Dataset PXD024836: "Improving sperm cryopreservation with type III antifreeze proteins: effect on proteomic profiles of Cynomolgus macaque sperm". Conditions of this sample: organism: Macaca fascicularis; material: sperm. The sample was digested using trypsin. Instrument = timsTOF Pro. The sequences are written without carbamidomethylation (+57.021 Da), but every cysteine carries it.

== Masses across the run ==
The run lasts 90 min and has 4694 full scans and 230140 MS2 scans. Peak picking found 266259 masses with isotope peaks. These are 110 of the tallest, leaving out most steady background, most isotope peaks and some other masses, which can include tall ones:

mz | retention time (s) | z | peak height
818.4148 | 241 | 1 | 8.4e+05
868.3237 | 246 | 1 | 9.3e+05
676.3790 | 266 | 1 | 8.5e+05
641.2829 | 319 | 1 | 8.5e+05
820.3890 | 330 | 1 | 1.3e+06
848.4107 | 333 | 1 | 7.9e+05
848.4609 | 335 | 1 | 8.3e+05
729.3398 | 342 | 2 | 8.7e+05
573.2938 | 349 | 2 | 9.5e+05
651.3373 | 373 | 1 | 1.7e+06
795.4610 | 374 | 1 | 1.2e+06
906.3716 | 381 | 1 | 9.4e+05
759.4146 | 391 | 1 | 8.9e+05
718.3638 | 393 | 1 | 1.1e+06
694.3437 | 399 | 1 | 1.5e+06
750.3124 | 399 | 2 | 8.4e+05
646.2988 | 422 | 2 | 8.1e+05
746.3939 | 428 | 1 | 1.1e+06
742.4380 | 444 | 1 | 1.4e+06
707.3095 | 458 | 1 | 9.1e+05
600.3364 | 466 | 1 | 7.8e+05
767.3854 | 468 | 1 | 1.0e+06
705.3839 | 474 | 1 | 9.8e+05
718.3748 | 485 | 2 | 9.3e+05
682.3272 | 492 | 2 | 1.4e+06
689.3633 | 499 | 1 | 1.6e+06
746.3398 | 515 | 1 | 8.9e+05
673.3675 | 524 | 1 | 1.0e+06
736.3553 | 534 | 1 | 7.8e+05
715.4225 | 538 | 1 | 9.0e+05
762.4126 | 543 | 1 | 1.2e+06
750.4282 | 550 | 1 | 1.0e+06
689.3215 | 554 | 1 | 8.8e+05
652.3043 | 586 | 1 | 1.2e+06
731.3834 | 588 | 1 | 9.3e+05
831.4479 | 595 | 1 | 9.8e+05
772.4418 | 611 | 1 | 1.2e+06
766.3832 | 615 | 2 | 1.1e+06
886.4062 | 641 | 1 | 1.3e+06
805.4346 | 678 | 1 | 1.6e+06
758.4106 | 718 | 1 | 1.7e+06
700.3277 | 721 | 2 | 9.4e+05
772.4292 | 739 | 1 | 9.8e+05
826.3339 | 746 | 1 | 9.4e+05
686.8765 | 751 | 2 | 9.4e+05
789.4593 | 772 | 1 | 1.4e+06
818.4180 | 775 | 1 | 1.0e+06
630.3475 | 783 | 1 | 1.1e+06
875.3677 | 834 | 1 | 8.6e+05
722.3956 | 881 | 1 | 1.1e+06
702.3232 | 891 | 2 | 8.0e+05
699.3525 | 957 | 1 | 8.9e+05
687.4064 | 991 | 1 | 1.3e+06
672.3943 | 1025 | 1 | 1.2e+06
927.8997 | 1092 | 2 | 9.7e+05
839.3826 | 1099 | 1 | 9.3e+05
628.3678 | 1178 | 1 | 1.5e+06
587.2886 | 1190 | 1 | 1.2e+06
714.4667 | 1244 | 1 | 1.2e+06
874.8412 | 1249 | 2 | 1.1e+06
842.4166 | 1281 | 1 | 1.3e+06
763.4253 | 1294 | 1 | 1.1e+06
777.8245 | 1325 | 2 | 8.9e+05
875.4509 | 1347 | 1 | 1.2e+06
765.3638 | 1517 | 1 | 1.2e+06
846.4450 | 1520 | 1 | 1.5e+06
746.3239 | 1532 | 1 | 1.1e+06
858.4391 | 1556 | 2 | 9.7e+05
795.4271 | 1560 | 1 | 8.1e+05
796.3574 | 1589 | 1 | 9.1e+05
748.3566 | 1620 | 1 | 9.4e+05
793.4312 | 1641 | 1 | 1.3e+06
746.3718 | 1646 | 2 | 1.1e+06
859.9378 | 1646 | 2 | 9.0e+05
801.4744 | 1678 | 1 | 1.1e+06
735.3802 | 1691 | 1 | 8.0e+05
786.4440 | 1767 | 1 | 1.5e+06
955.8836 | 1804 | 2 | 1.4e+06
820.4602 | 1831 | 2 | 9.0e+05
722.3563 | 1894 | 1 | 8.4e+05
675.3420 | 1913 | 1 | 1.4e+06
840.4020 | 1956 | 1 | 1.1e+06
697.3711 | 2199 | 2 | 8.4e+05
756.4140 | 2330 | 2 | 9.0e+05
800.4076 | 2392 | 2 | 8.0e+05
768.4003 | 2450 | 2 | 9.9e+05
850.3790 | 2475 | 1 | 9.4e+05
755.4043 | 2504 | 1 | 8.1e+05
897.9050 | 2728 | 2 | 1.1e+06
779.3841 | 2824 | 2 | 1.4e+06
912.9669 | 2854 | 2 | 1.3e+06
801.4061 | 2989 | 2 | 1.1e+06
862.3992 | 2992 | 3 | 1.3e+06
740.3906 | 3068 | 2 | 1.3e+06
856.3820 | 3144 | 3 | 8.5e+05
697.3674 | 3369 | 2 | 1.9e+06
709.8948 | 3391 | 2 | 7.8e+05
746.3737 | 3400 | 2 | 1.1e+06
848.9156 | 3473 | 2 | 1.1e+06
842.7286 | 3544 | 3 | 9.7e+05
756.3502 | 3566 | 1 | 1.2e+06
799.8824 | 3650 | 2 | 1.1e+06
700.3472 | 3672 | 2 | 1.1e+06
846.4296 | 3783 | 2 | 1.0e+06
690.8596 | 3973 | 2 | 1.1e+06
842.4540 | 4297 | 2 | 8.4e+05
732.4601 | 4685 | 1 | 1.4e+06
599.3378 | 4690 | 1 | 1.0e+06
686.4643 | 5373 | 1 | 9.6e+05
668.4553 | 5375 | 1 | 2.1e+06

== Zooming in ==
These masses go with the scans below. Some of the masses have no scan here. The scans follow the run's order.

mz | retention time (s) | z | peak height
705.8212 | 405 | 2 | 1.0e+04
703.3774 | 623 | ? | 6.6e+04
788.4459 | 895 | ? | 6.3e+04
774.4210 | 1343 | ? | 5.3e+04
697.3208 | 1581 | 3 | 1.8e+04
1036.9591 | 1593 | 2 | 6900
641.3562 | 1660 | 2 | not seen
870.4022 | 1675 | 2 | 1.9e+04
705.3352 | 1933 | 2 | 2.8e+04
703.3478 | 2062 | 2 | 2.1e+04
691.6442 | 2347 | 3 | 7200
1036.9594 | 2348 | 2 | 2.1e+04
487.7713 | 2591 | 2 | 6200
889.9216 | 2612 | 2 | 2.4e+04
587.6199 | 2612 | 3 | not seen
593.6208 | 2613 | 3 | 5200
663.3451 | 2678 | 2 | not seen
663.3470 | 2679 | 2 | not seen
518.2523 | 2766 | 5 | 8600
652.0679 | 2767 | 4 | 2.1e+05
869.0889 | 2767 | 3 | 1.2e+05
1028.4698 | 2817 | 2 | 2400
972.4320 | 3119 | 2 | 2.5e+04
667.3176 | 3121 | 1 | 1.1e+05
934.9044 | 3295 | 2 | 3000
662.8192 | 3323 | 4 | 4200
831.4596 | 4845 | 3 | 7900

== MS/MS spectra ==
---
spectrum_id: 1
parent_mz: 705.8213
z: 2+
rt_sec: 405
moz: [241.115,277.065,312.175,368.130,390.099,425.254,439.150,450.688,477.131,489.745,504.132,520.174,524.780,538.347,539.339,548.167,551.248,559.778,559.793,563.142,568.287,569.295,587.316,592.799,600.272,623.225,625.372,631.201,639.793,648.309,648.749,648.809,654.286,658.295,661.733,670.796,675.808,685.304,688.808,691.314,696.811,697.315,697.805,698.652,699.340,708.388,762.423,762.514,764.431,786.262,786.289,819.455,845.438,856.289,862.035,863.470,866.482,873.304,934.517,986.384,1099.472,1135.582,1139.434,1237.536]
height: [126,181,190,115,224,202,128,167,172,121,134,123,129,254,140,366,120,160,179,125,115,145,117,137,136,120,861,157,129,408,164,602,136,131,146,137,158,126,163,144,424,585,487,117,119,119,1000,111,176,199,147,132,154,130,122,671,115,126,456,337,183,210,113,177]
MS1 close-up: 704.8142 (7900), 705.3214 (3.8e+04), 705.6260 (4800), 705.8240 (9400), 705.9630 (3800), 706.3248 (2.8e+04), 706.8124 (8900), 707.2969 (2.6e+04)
Explained peaks: y2 at 312.175, y3 at 425.254, b4 at 477.131, a5 at 520.174, y9^2+ at 524.780, y4 at 538.347, b5 at 548.167, y10-NH3^2+ at 559.793, y10^2+ at 568.287, y5 at 625.372, b6-H2O at 631.201, y11-NH3^2+ at 639.793, y11^2+ at 648.309, y11^2+ isotope at 648.809, prec-H2O^2+ at 696.811, prec-NH3^2+ at 697.315, y6 at 762.423, b7 at 786.289, b8-NH3 at 856.289, y7 at 863.470, b8 at 873.304, y8 at 934.517, b9 at 986.384, b10 at 1099.472, y10 at 1135.582
Rank 1: DCSNATHSLLHR
ID confidence: confident
Alternatives: none close

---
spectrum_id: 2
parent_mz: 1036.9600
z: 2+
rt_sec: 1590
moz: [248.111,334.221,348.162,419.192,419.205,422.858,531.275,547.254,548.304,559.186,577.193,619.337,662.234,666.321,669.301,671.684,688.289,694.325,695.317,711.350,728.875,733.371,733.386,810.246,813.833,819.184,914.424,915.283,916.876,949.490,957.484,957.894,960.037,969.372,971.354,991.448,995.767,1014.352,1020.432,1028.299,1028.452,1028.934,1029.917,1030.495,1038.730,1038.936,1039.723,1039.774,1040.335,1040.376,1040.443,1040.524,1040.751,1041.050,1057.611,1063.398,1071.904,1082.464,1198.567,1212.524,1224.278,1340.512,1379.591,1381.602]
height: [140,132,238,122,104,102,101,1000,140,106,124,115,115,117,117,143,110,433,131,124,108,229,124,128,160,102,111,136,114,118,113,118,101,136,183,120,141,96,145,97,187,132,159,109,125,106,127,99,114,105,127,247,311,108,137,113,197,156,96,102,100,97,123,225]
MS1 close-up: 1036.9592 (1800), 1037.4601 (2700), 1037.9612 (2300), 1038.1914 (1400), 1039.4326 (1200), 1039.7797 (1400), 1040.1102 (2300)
Explained peaks: b3 at 348.162, b4 at 419.205, y5-NH3 at 531.275, b5 at 547.254, y5 at 548.304, y6 at 619.337, b6 at 694.325, y7 at 733.386, b14^2+ at 813.833, b8 at 969.372, y9 at 991.448, prec-NH3^2+ at 1028.452, b9 at 1082.464, y12 at 1379.591
Rank 1: [-17.0265]-QHVAQFCDIEENATNVSK
ID confidence: confident
Alternatives: none close

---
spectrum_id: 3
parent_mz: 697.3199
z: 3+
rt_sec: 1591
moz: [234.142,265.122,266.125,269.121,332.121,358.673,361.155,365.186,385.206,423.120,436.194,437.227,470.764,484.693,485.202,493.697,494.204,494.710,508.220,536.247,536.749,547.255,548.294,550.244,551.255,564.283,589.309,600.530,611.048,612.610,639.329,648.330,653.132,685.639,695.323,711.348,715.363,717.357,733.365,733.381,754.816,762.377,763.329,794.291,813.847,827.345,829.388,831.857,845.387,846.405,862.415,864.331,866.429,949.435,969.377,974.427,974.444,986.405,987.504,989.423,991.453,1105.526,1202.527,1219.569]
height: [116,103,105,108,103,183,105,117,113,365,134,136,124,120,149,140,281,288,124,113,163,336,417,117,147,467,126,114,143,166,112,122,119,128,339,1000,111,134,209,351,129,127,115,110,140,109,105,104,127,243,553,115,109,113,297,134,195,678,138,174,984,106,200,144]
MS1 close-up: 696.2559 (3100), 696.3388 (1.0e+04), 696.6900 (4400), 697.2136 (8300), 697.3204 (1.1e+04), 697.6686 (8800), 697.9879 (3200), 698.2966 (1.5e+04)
Compared with scan 2, the neutral mass is about 17.03 Da heavier. Shared peaks include that scan's y5, y7 and y9. Shifted by that mass: scan 2's b3 to 365.186, b5 to 564.283, b6 to 711.348, b8 to 986.405.
Explained peaks: y2 at 234.142, b2 at 266.125, y7-NH3^2+ at 358.673, b3 at 365.186, b7^2+ at 436.194, b8-H2O^2+ at 484.693, b8^2+ at 493.697, b5-NH3 at 547.255, y5 at 548.294, b9^2+ at 550.244, b5 at 564.283, b6 at 711.348, y7-H2O at 715.363, y7 at 733.381, y13-H2O^2+ at 754.816, b14-NH3^2+ at 813.847, y8-NH3 at 845.387, y8 at 862.415, b8-NH3 at 969.377, y9-NH3 at 974.444, b8 at 986.405, y9 at 991.453, y11-NH3 at 1202.527, y11 at 1219.569
Rank 1: QHVAQFCDIEENATNVSK
ID confidence: confident
Alternatives: none close

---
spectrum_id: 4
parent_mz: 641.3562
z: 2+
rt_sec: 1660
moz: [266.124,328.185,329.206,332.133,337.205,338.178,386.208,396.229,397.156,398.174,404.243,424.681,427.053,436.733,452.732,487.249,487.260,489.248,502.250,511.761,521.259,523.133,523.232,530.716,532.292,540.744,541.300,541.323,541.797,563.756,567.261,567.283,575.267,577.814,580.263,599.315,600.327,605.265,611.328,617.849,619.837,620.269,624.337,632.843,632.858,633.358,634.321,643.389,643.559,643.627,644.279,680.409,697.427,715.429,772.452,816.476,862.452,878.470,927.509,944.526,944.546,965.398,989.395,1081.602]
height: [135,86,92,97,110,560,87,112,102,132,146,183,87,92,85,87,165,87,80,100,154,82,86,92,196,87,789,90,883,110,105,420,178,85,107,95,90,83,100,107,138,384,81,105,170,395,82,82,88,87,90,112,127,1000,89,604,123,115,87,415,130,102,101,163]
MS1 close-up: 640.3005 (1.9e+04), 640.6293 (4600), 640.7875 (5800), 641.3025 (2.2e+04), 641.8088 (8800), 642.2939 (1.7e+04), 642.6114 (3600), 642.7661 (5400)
Explained peaks: b3 at 338.178, y4 at 404.243, b10^2+ at 511.761, y10-H2O^2+ at 532.292, y10^2+ at 541.300, y10^2+ isotope at 541.797, b5 at 567.283, prec-NH3^2+ at 632.843, y7-H2O at 697.427, y7 at 715.429, y8 at 816.476, b8 at 878.470, y9-NH3 at 927.509, y9 at 944.546, y10 at 1081.602
Rank 1: SLHQTPTLGSLK
ID confidence: confident
Alternatives: none close

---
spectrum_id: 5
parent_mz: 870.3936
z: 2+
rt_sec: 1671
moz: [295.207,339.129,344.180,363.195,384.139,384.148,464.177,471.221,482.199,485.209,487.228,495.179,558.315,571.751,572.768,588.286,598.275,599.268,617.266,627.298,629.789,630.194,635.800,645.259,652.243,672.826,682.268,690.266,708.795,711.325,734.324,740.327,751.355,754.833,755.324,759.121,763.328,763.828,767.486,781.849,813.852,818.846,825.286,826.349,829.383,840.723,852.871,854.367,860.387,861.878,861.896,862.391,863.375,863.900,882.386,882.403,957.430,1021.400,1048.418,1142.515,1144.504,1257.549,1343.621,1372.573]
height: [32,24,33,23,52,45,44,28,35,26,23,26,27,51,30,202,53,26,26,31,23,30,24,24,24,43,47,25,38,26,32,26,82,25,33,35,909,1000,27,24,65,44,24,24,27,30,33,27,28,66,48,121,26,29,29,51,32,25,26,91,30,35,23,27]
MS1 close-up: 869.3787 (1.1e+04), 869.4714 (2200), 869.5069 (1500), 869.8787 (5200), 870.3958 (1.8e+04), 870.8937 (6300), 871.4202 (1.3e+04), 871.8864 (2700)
Explained peaks: int(PGDN) at 384.148, y9^2+ at 571.751, y5 at 588.286, b6 at 598.275, y6-NH3 at 734.324, y6 at 751.355, y13^2+ at 763.328, y13^2+ isotope at 763.828, y14^2+ at 813.852, prec-NH3^2+ at 861.896, y7 at 882.403, y9 at 1142.515
Rank 1: LTPGDNPYMYPEQSK
ID confidence: fairly confident
Alternatives: none close

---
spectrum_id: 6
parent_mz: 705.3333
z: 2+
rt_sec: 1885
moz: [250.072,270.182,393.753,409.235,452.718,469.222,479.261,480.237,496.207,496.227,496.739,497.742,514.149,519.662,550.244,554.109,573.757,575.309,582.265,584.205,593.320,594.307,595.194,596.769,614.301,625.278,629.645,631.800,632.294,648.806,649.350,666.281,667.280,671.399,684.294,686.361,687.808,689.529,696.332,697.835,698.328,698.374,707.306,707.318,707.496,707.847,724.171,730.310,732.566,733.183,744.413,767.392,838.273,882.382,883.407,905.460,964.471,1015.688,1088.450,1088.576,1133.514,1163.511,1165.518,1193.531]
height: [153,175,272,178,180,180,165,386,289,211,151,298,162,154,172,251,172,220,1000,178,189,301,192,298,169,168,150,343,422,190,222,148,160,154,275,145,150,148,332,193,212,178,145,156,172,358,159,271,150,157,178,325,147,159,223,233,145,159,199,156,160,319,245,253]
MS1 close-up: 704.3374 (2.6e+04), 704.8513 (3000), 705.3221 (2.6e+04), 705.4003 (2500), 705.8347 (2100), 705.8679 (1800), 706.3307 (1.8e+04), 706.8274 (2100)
Explained peaks: y8^2+ at 452.718, y4 at 480.237, y11-NH3^2+ at 573.757, y5-H2O at 575.309, y11^2+ at 582.265, y5 at 593.320, b11^2+ at 596.769, b6-H2O at 625.278, y12^2+ at 631.800, b12^2+ at 632.294, prec-H2O^2+ at 696.332, b7 at 730.310, y7 at 767.392, y11 at 1163.511
Rank 1: FVGDSHSSIFDAK
ID confidence: confident
Alternatives: none close

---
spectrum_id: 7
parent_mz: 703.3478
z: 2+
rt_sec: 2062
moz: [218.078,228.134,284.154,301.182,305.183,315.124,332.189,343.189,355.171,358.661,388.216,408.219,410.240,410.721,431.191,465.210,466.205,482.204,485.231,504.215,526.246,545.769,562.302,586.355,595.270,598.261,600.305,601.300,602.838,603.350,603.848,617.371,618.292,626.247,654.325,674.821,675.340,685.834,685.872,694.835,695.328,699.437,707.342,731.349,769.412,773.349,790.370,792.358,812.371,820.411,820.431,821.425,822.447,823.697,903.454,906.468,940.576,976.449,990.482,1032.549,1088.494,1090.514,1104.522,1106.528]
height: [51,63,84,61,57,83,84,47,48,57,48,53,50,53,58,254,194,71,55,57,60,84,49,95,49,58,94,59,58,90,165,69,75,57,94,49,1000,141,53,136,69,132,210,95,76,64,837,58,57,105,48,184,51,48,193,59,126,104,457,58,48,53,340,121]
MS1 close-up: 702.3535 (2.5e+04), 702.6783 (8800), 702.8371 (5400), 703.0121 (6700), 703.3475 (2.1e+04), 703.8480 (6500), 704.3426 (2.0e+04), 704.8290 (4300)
Explained peaks: int(LN) at 228.134, b3-H2O at 284.154, y3 at 305.183, y4 at 465.210, b5-H2O at 485.231, y11-H2O^2+ at 600.305, y6 at 675.340, prec-NH3^2+ at 694.835, b7 at 731.349, y7-NH3 at 773.349, y7 at 790.370, y8 at 903.454, y9 at 990.482, y10 at 1104.522
Rank 1: TSLNSLDPICSAK
ID confidence: confident
Alternatives: none close

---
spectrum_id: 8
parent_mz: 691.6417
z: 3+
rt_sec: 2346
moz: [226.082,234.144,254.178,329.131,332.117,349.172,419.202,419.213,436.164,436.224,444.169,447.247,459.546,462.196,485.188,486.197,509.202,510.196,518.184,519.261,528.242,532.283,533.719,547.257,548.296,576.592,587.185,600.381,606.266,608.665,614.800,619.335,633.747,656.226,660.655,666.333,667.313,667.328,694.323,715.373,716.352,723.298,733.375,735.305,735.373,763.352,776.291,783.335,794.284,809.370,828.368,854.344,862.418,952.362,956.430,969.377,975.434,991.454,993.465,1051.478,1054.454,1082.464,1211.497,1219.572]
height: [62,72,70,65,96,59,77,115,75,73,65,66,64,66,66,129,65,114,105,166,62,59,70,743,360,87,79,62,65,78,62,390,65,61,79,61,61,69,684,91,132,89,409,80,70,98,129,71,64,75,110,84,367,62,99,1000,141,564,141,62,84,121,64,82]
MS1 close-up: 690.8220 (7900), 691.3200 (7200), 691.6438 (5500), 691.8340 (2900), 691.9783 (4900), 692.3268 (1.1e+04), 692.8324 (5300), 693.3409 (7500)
Same neutral mass as scan 2, in a different charge state, but 13 min later. Shared peaks include scan 2's b5, b6, b8, b9, y5, y6, y7 and y9.
Explained peaks: y2 at 234.144, b4 at 419.202, int(QFC) at 436.164, int(HVAQ) at 436.224, int(EENA) at 444.169, y4 at 447.247, b8^2+ at 485.188, int(CDIE) at 518.184, a5 at 519.261, b5 at 547.257, y5 at 548.296, b10^2+ at 606.266, y6 at 619.335, a6 at 666.333, b6 at 694.323, y7-H2O at 715.373, y7-NH3 at 716.352, y7 at 733.375, b7 at 854.344, y8 at 862.418, b8-NH3 at 952.362, b8 at 969.377, y9 at 991.454, b9 at 1082.464, b10 at 1211.497, y11 at 1219.572
Rank 1: [-17.0265]-QHVAQFCDIEENATNVSK
ID confidence: confident
Alternatives: none close

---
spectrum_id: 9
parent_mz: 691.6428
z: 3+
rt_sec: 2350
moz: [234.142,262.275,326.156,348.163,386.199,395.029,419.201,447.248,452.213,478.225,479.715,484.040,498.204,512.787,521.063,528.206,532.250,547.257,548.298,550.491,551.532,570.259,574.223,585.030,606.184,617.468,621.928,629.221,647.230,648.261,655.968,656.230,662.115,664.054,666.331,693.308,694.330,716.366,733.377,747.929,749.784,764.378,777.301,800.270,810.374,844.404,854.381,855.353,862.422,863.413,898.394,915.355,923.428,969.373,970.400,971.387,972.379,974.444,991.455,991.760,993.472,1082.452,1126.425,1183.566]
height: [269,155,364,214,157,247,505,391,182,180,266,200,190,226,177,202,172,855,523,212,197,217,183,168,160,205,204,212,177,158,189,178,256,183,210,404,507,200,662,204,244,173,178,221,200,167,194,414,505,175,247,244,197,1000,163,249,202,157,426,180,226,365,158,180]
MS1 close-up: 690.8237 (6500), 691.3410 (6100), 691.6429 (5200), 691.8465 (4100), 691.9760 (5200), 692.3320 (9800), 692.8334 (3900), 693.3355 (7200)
The same neutral mass as scan 2, at another charge, but 13 min later. Shared peaks include scan 2's b4, b5, b6, b8, b9, y5, y7 and y9.
Explained peaks: y2 at 234.142, b3 at 348.163, int(ATNV) at 386.199, b4 at 419.201, y4 at 447.248, b5 at 547.257, y5 at 548.298, a6 at 666.331, b6 at 694.330, y7 at 733.377, y8-H2O at 844.404, y15-H2O^2+ at 854.381, y8 at 862.422, b8 at 969.373, y9-NH3 at 974.444, y9 at 991.455, b9 at 1082.452
Rank 1: [-17.0265]-QHVAQFCDIEENATNVSK
ID confidence: confident
Alternatives: none close

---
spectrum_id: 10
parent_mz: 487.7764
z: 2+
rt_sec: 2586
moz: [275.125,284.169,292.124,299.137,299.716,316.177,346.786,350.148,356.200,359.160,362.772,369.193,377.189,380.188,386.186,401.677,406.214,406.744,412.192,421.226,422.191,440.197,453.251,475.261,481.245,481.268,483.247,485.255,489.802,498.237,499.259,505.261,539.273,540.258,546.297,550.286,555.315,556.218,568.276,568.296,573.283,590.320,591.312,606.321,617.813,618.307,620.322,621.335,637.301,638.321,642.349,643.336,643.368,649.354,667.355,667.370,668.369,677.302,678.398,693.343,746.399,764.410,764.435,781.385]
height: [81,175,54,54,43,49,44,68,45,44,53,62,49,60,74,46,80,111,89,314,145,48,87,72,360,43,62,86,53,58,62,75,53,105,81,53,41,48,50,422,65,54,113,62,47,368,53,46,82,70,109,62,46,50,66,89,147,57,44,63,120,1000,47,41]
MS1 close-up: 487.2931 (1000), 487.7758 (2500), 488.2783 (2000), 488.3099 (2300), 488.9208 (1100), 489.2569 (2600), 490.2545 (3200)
Explained peaks: y2 at 284.169, y3 at 421.226, int(FHH) at 422.191, y4-H2O at 550.286, y4 at 568.296, int(PVFHH) at 618.307, y5 at 667.370, y6 at 764.410
Rank 1: PIPVFHHK
ID confidence: confident
Alternatives: none close

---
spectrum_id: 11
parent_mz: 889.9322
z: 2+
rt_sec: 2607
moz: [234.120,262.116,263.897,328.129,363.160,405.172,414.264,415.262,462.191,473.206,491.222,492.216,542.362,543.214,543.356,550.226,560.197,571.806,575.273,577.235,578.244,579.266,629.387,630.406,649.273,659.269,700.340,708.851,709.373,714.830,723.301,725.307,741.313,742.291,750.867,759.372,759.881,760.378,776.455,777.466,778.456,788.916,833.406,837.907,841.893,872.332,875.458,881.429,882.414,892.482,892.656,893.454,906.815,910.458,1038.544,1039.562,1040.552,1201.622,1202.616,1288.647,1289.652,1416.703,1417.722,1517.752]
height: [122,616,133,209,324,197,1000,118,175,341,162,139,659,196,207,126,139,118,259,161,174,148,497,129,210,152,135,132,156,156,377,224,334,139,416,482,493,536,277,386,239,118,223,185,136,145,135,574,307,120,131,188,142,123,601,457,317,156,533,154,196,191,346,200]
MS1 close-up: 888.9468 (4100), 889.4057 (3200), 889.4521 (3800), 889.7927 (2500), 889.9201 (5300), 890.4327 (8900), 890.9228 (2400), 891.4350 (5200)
Explained peaks: a2 at 234.120, b2 at 262.116, b3 at 363.160, y4 at 414.264, b4-H2O at 473.206, b4 at 491.222, y5 at 542.362, b5 at 578.244, y6 at 629.387, y12-NH3^2+ at 700.340, y12^2+ at 708.851, b6-H2O at 723.301, b6 at 741.313, y13-NH3^2+ at 750.867, y13^2+ at 759.372, y7 at 776.455, prec-NH3^2+ at 881.429, y9 at 1038.544, y10 at 1201.622, y11 at 1288.647, y11 isotope at 1289.652, y12 at 1416.703, y13 at 1517.752
Rank 1: NFTQSYFDFSKPGIK
ID confidence: confident
Alternatives: none close

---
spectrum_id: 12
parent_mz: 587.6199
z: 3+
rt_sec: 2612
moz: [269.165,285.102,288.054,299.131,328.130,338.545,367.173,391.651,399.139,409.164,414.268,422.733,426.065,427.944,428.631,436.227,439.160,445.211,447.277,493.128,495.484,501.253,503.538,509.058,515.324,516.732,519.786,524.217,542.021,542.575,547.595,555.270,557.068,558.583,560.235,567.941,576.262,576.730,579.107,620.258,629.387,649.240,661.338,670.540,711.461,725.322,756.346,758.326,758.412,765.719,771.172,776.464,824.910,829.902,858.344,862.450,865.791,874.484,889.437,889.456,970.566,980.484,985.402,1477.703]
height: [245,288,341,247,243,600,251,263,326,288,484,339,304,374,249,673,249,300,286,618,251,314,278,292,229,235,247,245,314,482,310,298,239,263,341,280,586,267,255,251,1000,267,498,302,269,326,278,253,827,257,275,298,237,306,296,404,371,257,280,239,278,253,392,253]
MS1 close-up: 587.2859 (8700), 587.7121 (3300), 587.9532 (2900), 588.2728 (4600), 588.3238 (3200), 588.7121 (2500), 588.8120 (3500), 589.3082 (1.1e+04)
Explained peaks: b3-NH3 at 328.130, y4 at 414.268, y9^2+ at 519.786, y6 at 629.387, y7 at 776.464, y8-NH3 at 874.484, b8 at 985.402
Rank 1: NFT[-18.0106]QSYFDFSKPGIK
ID confidence: doubtful
Alternatives: NFTQS[-18.0106]YFDFSKPGIK [doubtful]
These differ only in where the modification sits.

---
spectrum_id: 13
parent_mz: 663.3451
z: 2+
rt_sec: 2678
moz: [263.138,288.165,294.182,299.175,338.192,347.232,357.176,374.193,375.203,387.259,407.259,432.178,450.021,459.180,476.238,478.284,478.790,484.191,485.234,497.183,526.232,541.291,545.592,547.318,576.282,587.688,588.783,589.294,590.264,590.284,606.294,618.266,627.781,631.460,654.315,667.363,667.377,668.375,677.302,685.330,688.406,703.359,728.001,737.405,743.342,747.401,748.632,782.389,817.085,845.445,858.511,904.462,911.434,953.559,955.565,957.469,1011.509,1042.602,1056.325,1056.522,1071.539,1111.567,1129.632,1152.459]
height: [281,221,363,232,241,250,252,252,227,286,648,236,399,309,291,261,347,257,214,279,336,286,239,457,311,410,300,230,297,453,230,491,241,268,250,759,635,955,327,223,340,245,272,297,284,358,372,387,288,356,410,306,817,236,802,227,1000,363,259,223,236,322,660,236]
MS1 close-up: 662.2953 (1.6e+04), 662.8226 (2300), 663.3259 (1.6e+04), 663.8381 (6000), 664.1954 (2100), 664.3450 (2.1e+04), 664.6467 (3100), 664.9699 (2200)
Explained peaks: y2 at 294.182, y3 at 407.259, y5 at 667.377, y6 at 782.389, y7 at 911.434, y9 at 1111.567
Rank 1: LTTVEDPYLFK
ID confidence: leaning
Alternatives: none close

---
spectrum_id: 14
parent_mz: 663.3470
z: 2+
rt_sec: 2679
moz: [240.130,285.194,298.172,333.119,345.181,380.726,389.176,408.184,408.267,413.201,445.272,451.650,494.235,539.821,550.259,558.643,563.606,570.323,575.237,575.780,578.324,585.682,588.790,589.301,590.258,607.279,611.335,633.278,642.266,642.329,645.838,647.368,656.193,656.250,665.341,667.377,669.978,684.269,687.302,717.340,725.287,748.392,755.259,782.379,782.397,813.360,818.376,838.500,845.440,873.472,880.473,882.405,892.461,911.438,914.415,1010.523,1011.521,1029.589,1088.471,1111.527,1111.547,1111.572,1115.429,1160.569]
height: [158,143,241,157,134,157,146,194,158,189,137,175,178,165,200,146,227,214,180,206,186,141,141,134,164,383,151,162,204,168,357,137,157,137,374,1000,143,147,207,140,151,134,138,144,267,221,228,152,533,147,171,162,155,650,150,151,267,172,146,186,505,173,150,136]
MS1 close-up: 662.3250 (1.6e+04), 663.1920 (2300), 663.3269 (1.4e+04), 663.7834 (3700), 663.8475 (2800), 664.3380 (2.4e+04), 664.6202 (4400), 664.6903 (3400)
Explained peaks: b3-H2O at 298.172, y4 at 570.323, y5 at 667.377, y6 at 782.397, y7 at 911.438, y8 at 1010.523, y9 at 1111.572
Rank 1: LTTVEDPYLFK
ID confidence: confident
Alternatives: none close

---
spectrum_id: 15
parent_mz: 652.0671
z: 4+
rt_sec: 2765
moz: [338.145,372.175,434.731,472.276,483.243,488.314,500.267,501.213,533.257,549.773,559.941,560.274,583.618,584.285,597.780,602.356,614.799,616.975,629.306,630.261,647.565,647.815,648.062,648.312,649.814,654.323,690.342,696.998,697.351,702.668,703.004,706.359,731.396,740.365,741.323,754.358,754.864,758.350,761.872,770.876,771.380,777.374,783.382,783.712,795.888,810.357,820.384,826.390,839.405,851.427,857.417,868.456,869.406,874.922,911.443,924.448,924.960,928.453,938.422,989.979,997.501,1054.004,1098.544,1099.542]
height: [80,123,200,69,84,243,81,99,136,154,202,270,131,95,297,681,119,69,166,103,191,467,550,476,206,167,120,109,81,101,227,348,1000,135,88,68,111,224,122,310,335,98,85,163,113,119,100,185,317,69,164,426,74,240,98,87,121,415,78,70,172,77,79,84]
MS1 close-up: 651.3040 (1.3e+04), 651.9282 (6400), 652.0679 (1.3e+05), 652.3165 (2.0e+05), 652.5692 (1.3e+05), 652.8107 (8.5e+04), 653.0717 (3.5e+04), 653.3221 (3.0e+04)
Explained peaks: int(AHE) at 338.145, int(EEL) at 372.175, y7^2+ at 434.731, b4-NH3 at 483.243, y4 at 488.314, b4 at 500.267, int(EELE) at 501.213, b9^2+ at 533.257, y9^2+ at 549.773, y14^3+ at 559.941, y14^3+ isotope at 560.274, y15^3+ at 583.618, b10^2+ at 597.780, y5 at 602.356, b5 at 629.306, prec-H2O^4+ at 647.565, prec-NH3^4+ at 647.815, prec-NH3^4+ isotope at 648.062, prec-NH3^4+ 2nd isotope at 648.312, y11^2+ at 649.814, b11^2+ at 654.323, y12-H2O^2+ at 697.351, y18^3+ at 702.668, y18^3+ isotope at 703.004, y12^2+ at 706.359, y6 at 731.396, y19^3+ at 740.365, b6-NH3 at 741.323, b13^2+ at 754.358, b13^2+ isotope at 754.864, b6 at 758.350, y13-H2O^2+ at 761.872, y13^2+ at 770.876, y13^2+ isotope at 771.380, y20^3+ at 783.382, y20^3+ isotope at 783.712, y21^3+ at 826.390, y14^2+ at 839.405, y7-NH3 at 851.427, b7 at 857.417, y7 at 868.456, b15^2+ at 869.406, y15^2+ at 874.922, b8 at 928.453, y8 at 997.501, y9 at 1098.544, y9 isotope at 1099.542
Rank 1: KEELEEVAHELAETEHENTVLR
ID confidence: confident
Alternatives: none close

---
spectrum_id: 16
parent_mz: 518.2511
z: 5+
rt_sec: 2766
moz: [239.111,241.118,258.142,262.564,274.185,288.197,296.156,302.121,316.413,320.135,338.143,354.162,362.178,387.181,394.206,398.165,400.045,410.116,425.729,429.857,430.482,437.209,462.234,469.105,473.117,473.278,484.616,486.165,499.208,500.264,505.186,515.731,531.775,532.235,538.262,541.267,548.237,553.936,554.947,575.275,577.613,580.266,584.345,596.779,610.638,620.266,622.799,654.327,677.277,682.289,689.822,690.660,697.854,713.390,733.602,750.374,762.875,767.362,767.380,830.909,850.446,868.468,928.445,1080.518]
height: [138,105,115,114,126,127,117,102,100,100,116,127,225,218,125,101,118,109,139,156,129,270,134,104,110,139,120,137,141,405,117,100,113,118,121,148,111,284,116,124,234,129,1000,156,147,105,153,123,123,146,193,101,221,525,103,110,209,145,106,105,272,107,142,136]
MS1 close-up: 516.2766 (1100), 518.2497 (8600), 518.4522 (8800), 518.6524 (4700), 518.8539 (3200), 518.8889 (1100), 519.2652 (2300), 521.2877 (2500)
Compared with scan 15, this peptide measures about 18.02 Da lighter. Recurring here: that scan's b4, b8 and b11^2+. Shifted by that mass, divided by the ion's charge: that scan's y5 to 584.345, y6 to 713.390, y7 to 850.446, y7^2+ to 425.729, y9 to 1080.518.
Explained peaks: b2-NH3 at 241.118, b2 at 258.142, y2 at 288.197, int(AHE-H2O) at 320.135, int(AHE) at 338.143, b3 at 387.181, y7^2+ at 425.729, int(EVAH) at 437.209, b4 at 500.264, y9-H2O^2+ at 531.775, y14^3+ at 553.936, y15^3+ at 577.613, y5 at 584.345, y10-NH3^2+ at 596.779, y16^3+ at 610.638, b11^2+ at 654.327, y6 at 713.390, b20^3+ at 767.362, y7 at 850.446, b8 at 928.445, y9 at 1080.518
Rank 1: KEELEEVAHELAETEHENT[-18.0106]VLR
ID confidence: fairly confident
Alternatives: none close

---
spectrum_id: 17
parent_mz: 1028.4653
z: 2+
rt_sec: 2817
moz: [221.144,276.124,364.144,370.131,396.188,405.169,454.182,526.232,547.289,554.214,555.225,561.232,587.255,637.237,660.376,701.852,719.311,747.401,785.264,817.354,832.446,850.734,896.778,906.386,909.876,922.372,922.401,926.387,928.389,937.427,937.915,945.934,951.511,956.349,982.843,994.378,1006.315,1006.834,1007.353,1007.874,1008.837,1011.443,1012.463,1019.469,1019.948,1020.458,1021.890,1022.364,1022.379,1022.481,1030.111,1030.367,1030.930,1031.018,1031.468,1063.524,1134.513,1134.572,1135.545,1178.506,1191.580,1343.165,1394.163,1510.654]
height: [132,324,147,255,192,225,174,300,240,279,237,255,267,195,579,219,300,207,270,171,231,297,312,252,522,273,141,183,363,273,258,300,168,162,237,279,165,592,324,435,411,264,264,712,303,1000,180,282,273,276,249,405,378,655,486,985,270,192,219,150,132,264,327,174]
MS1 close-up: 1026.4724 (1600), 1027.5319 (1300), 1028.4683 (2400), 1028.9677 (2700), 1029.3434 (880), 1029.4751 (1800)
Explained peaks: y3-NH3 at 364.144, b6 at 547.289, b7 at 660.376, y9 at 922.401, prec-H2O^2+ at 1019.469, prec-NH3^2+ at 1019.948, b11 at 1063.524, b12 at 1134.572, y12 at 1178.506, b13 at 1191.580
Rank 1: FTGAGILAM[+15.9949]ANAGPDTNGSQF
ID confidence: leaning
Alternatives: none close

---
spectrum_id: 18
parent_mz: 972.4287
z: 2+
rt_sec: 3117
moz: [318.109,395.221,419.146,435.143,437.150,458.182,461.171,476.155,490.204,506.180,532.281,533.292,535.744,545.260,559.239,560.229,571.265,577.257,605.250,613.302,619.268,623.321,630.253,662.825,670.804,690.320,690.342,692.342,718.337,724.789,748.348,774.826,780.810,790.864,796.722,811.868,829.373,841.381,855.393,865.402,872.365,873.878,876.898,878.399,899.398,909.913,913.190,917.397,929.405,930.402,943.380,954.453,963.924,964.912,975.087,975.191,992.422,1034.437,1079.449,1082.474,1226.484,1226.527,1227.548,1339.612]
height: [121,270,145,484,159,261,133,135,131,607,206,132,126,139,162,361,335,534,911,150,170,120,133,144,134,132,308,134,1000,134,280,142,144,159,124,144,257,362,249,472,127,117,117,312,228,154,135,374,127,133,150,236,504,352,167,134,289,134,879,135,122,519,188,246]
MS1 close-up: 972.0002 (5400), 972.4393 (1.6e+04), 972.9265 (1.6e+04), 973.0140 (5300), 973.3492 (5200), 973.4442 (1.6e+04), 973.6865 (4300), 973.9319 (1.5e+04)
Explained peaks: y3 at 395.221, b4 at 435.143, b5 at 506.180, y4 at 532.281, a6 at 577.257, b6 at 605.250, a7 at 690.342, b7 at 718.337, y6 at 748.348, y15^2+ at 841.381, b8 at 865.402, b16^2+ at 899.398, prec-NH3^2+ at 963.924, y8 at 992.422, y9 at 1079.449, y10 at 1226.527, y11 at 1339.612
Rank 1: FDGDAVLFSDESEHFTK
ID confidence: confident
Alternatives: none close

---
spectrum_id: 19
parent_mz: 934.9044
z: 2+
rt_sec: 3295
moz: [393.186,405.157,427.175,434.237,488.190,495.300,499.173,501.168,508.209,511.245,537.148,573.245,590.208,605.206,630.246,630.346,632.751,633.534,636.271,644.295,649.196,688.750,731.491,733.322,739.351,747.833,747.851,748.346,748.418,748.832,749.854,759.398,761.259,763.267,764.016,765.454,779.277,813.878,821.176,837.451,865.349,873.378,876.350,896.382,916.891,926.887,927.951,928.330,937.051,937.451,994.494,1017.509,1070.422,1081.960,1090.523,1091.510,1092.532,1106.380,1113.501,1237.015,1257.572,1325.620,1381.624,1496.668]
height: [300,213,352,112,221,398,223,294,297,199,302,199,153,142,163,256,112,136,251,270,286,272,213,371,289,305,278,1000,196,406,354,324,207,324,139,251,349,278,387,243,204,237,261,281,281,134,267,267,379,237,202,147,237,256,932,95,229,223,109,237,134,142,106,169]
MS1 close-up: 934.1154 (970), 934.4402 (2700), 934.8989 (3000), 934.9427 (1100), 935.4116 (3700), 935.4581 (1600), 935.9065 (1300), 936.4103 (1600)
Explained peaks: y6 at 630.346, y13-NH3^2+ at 739.351, y13^2+ at 747.851, y7 at 759.398, b6 at 779.277, b7 at 876.350, y10 at 1090.523
Rank 1: ENMPFCPSFEPDSLAK
ID confidence: fairly confident
Alternatives: none close

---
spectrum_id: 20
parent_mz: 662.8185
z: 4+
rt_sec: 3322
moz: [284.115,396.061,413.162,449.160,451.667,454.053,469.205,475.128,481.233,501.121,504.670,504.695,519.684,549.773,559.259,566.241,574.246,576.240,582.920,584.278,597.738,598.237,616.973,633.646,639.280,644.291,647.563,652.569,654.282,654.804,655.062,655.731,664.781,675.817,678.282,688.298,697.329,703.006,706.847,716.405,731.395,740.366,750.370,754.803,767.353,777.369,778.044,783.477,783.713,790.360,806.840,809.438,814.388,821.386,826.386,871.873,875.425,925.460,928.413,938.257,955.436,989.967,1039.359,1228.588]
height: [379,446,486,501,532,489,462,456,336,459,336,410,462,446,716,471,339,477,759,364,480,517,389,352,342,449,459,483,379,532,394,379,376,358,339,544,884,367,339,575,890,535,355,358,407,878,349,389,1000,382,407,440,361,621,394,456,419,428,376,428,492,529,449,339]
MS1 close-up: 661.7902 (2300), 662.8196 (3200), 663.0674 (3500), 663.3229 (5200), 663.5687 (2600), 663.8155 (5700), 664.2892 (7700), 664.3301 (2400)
Explained peaks: none
Rank 1: unidentified

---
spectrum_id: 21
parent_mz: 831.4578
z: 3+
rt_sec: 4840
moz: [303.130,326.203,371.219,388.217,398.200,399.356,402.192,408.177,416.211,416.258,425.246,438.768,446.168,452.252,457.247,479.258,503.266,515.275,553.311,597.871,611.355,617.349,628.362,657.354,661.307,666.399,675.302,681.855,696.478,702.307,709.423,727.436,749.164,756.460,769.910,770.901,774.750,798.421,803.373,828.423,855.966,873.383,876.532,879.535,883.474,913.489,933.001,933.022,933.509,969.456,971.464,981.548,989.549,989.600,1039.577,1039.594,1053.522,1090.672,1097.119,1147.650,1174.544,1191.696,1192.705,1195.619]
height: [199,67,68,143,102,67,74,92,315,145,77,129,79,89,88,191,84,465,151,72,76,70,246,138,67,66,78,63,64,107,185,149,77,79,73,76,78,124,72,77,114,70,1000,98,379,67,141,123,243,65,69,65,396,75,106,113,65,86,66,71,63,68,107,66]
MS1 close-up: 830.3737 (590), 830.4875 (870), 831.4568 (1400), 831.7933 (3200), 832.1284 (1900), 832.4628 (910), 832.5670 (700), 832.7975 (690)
Explained peaks: b4 at 303.130, a5 at 388.217, b5-H2O at 398.200, b5 at 416.211, y4 at 416.258, y8^2+ at 438.768, b6 at 515.275, y5 at 553.311, b7 at 628.362, y6 at 666.399, b8-H2O at 709.423, b8 at 727.436, y14^2+ at 769.910, y15^2+ at 798.421, y8 at 876.532, b10-H2O at 879.535, y17^2+ at 883.474, y18^2+ at 933.022, y19^2+ at 989.549, y9 at 989.600, y10 at 1090.672, y11 at 1191.696
Rank 1: SGGTLVLVGLGSEMTTIPLLHAAVR
ID confidence: confident
Alternatives: none close

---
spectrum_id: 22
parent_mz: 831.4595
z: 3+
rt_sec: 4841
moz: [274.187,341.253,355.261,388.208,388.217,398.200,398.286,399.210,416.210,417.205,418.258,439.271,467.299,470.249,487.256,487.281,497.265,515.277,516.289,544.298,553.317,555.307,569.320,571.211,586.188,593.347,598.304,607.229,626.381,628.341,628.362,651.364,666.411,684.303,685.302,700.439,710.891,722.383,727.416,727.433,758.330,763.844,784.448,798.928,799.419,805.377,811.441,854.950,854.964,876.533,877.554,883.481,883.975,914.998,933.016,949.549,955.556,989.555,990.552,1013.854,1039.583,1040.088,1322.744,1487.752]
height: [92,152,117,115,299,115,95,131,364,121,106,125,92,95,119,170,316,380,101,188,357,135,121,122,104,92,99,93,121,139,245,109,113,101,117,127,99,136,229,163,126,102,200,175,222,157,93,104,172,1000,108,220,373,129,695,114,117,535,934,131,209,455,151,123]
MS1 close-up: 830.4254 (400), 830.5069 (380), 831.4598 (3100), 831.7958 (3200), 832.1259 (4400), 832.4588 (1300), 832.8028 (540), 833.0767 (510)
The same precursor as scan 21 and at about the same time. Shared peaks include scan 21's b7, b8, y5, y6, y8, y17^2+, y18^2+ and y19^2+.
Explained peaks: y2 at 274.187, a5 at 388.217, b5-H2O at 398.200, b5 at 416.210, a6 at 487.281, b6-H2O at 497.265, b6 at 515.277, y5 at 553.317, b7 at 628.362, y6 at 666.411, b8 at 727.433, b9 at 784.448, y16^2+ at 854.964, y8 at 876.533, y17^2+ at 883.481, y18^2+ at 933.016, y19^2+ at 989.555, y12 at 1322.744
Rank 1: SGGTLVLVGLGSEMTTIPLLHAAVR
ID confidence: fairly confident
Alternatives: none close

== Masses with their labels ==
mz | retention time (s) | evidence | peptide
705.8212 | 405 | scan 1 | DCSNATHSLLHR
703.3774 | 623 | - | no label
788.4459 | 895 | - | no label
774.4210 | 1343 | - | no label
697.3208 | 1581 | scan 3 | QHVAQFCDIEENATNVSK
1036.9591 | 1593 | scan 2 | [-17.0265]-QHVAQFCDIEENATNVSK
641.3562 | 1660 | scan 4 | SLHQTPTLGSLK
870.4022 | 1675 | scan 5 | LTPGDNPYMYPEQSK
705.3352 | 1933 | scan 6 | FVGDSHSSIFDAK
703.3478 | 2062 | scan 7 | TSLNSLDPICSAK
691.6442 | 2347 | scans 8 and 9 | [-17.0265]-QHVAQFCDIEENATNVSK
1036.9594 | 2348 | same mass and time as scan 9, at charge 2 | [-17.0265]-QHVAQFCDIEENATNVSK
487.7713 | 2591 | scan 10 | PIPVFHHK
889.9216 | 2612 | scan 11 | NFTQSYFDFSKPGIK
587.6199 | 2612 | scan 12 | NFT[-18.0106]QSYFDFSKPGIK (only a guess)
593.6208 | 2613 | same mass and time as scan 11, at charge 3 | NFTQSYFDFSKPGIK
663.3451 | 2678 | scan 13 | LTTVEDPYLFK (uncertain)
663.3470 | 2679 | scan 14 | LTTVEDPYLFK
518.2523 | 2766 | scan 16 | KEELEEVAHELAETEHENT[-18.0106]VLR
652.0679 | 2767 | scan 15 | KEELEEVAHELAETEHENTVLR
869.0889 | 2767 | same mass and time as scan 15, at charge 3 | KEELEEVAHELAETEHENTVLR
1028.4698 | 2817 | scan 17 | FTGAGILAM[+15.9949]ANAGPDTNGSQF (uncertain)
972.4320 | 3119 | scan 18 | FDGDAVLFSDESEHFTK
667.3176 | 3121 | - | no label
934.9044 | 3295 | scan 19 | ENMPFCPSFEPDSLAK
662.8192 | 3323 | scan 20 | no label
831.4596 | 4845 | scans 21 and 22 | SGGTLVLVGLGSEMTTIPLLHAAVR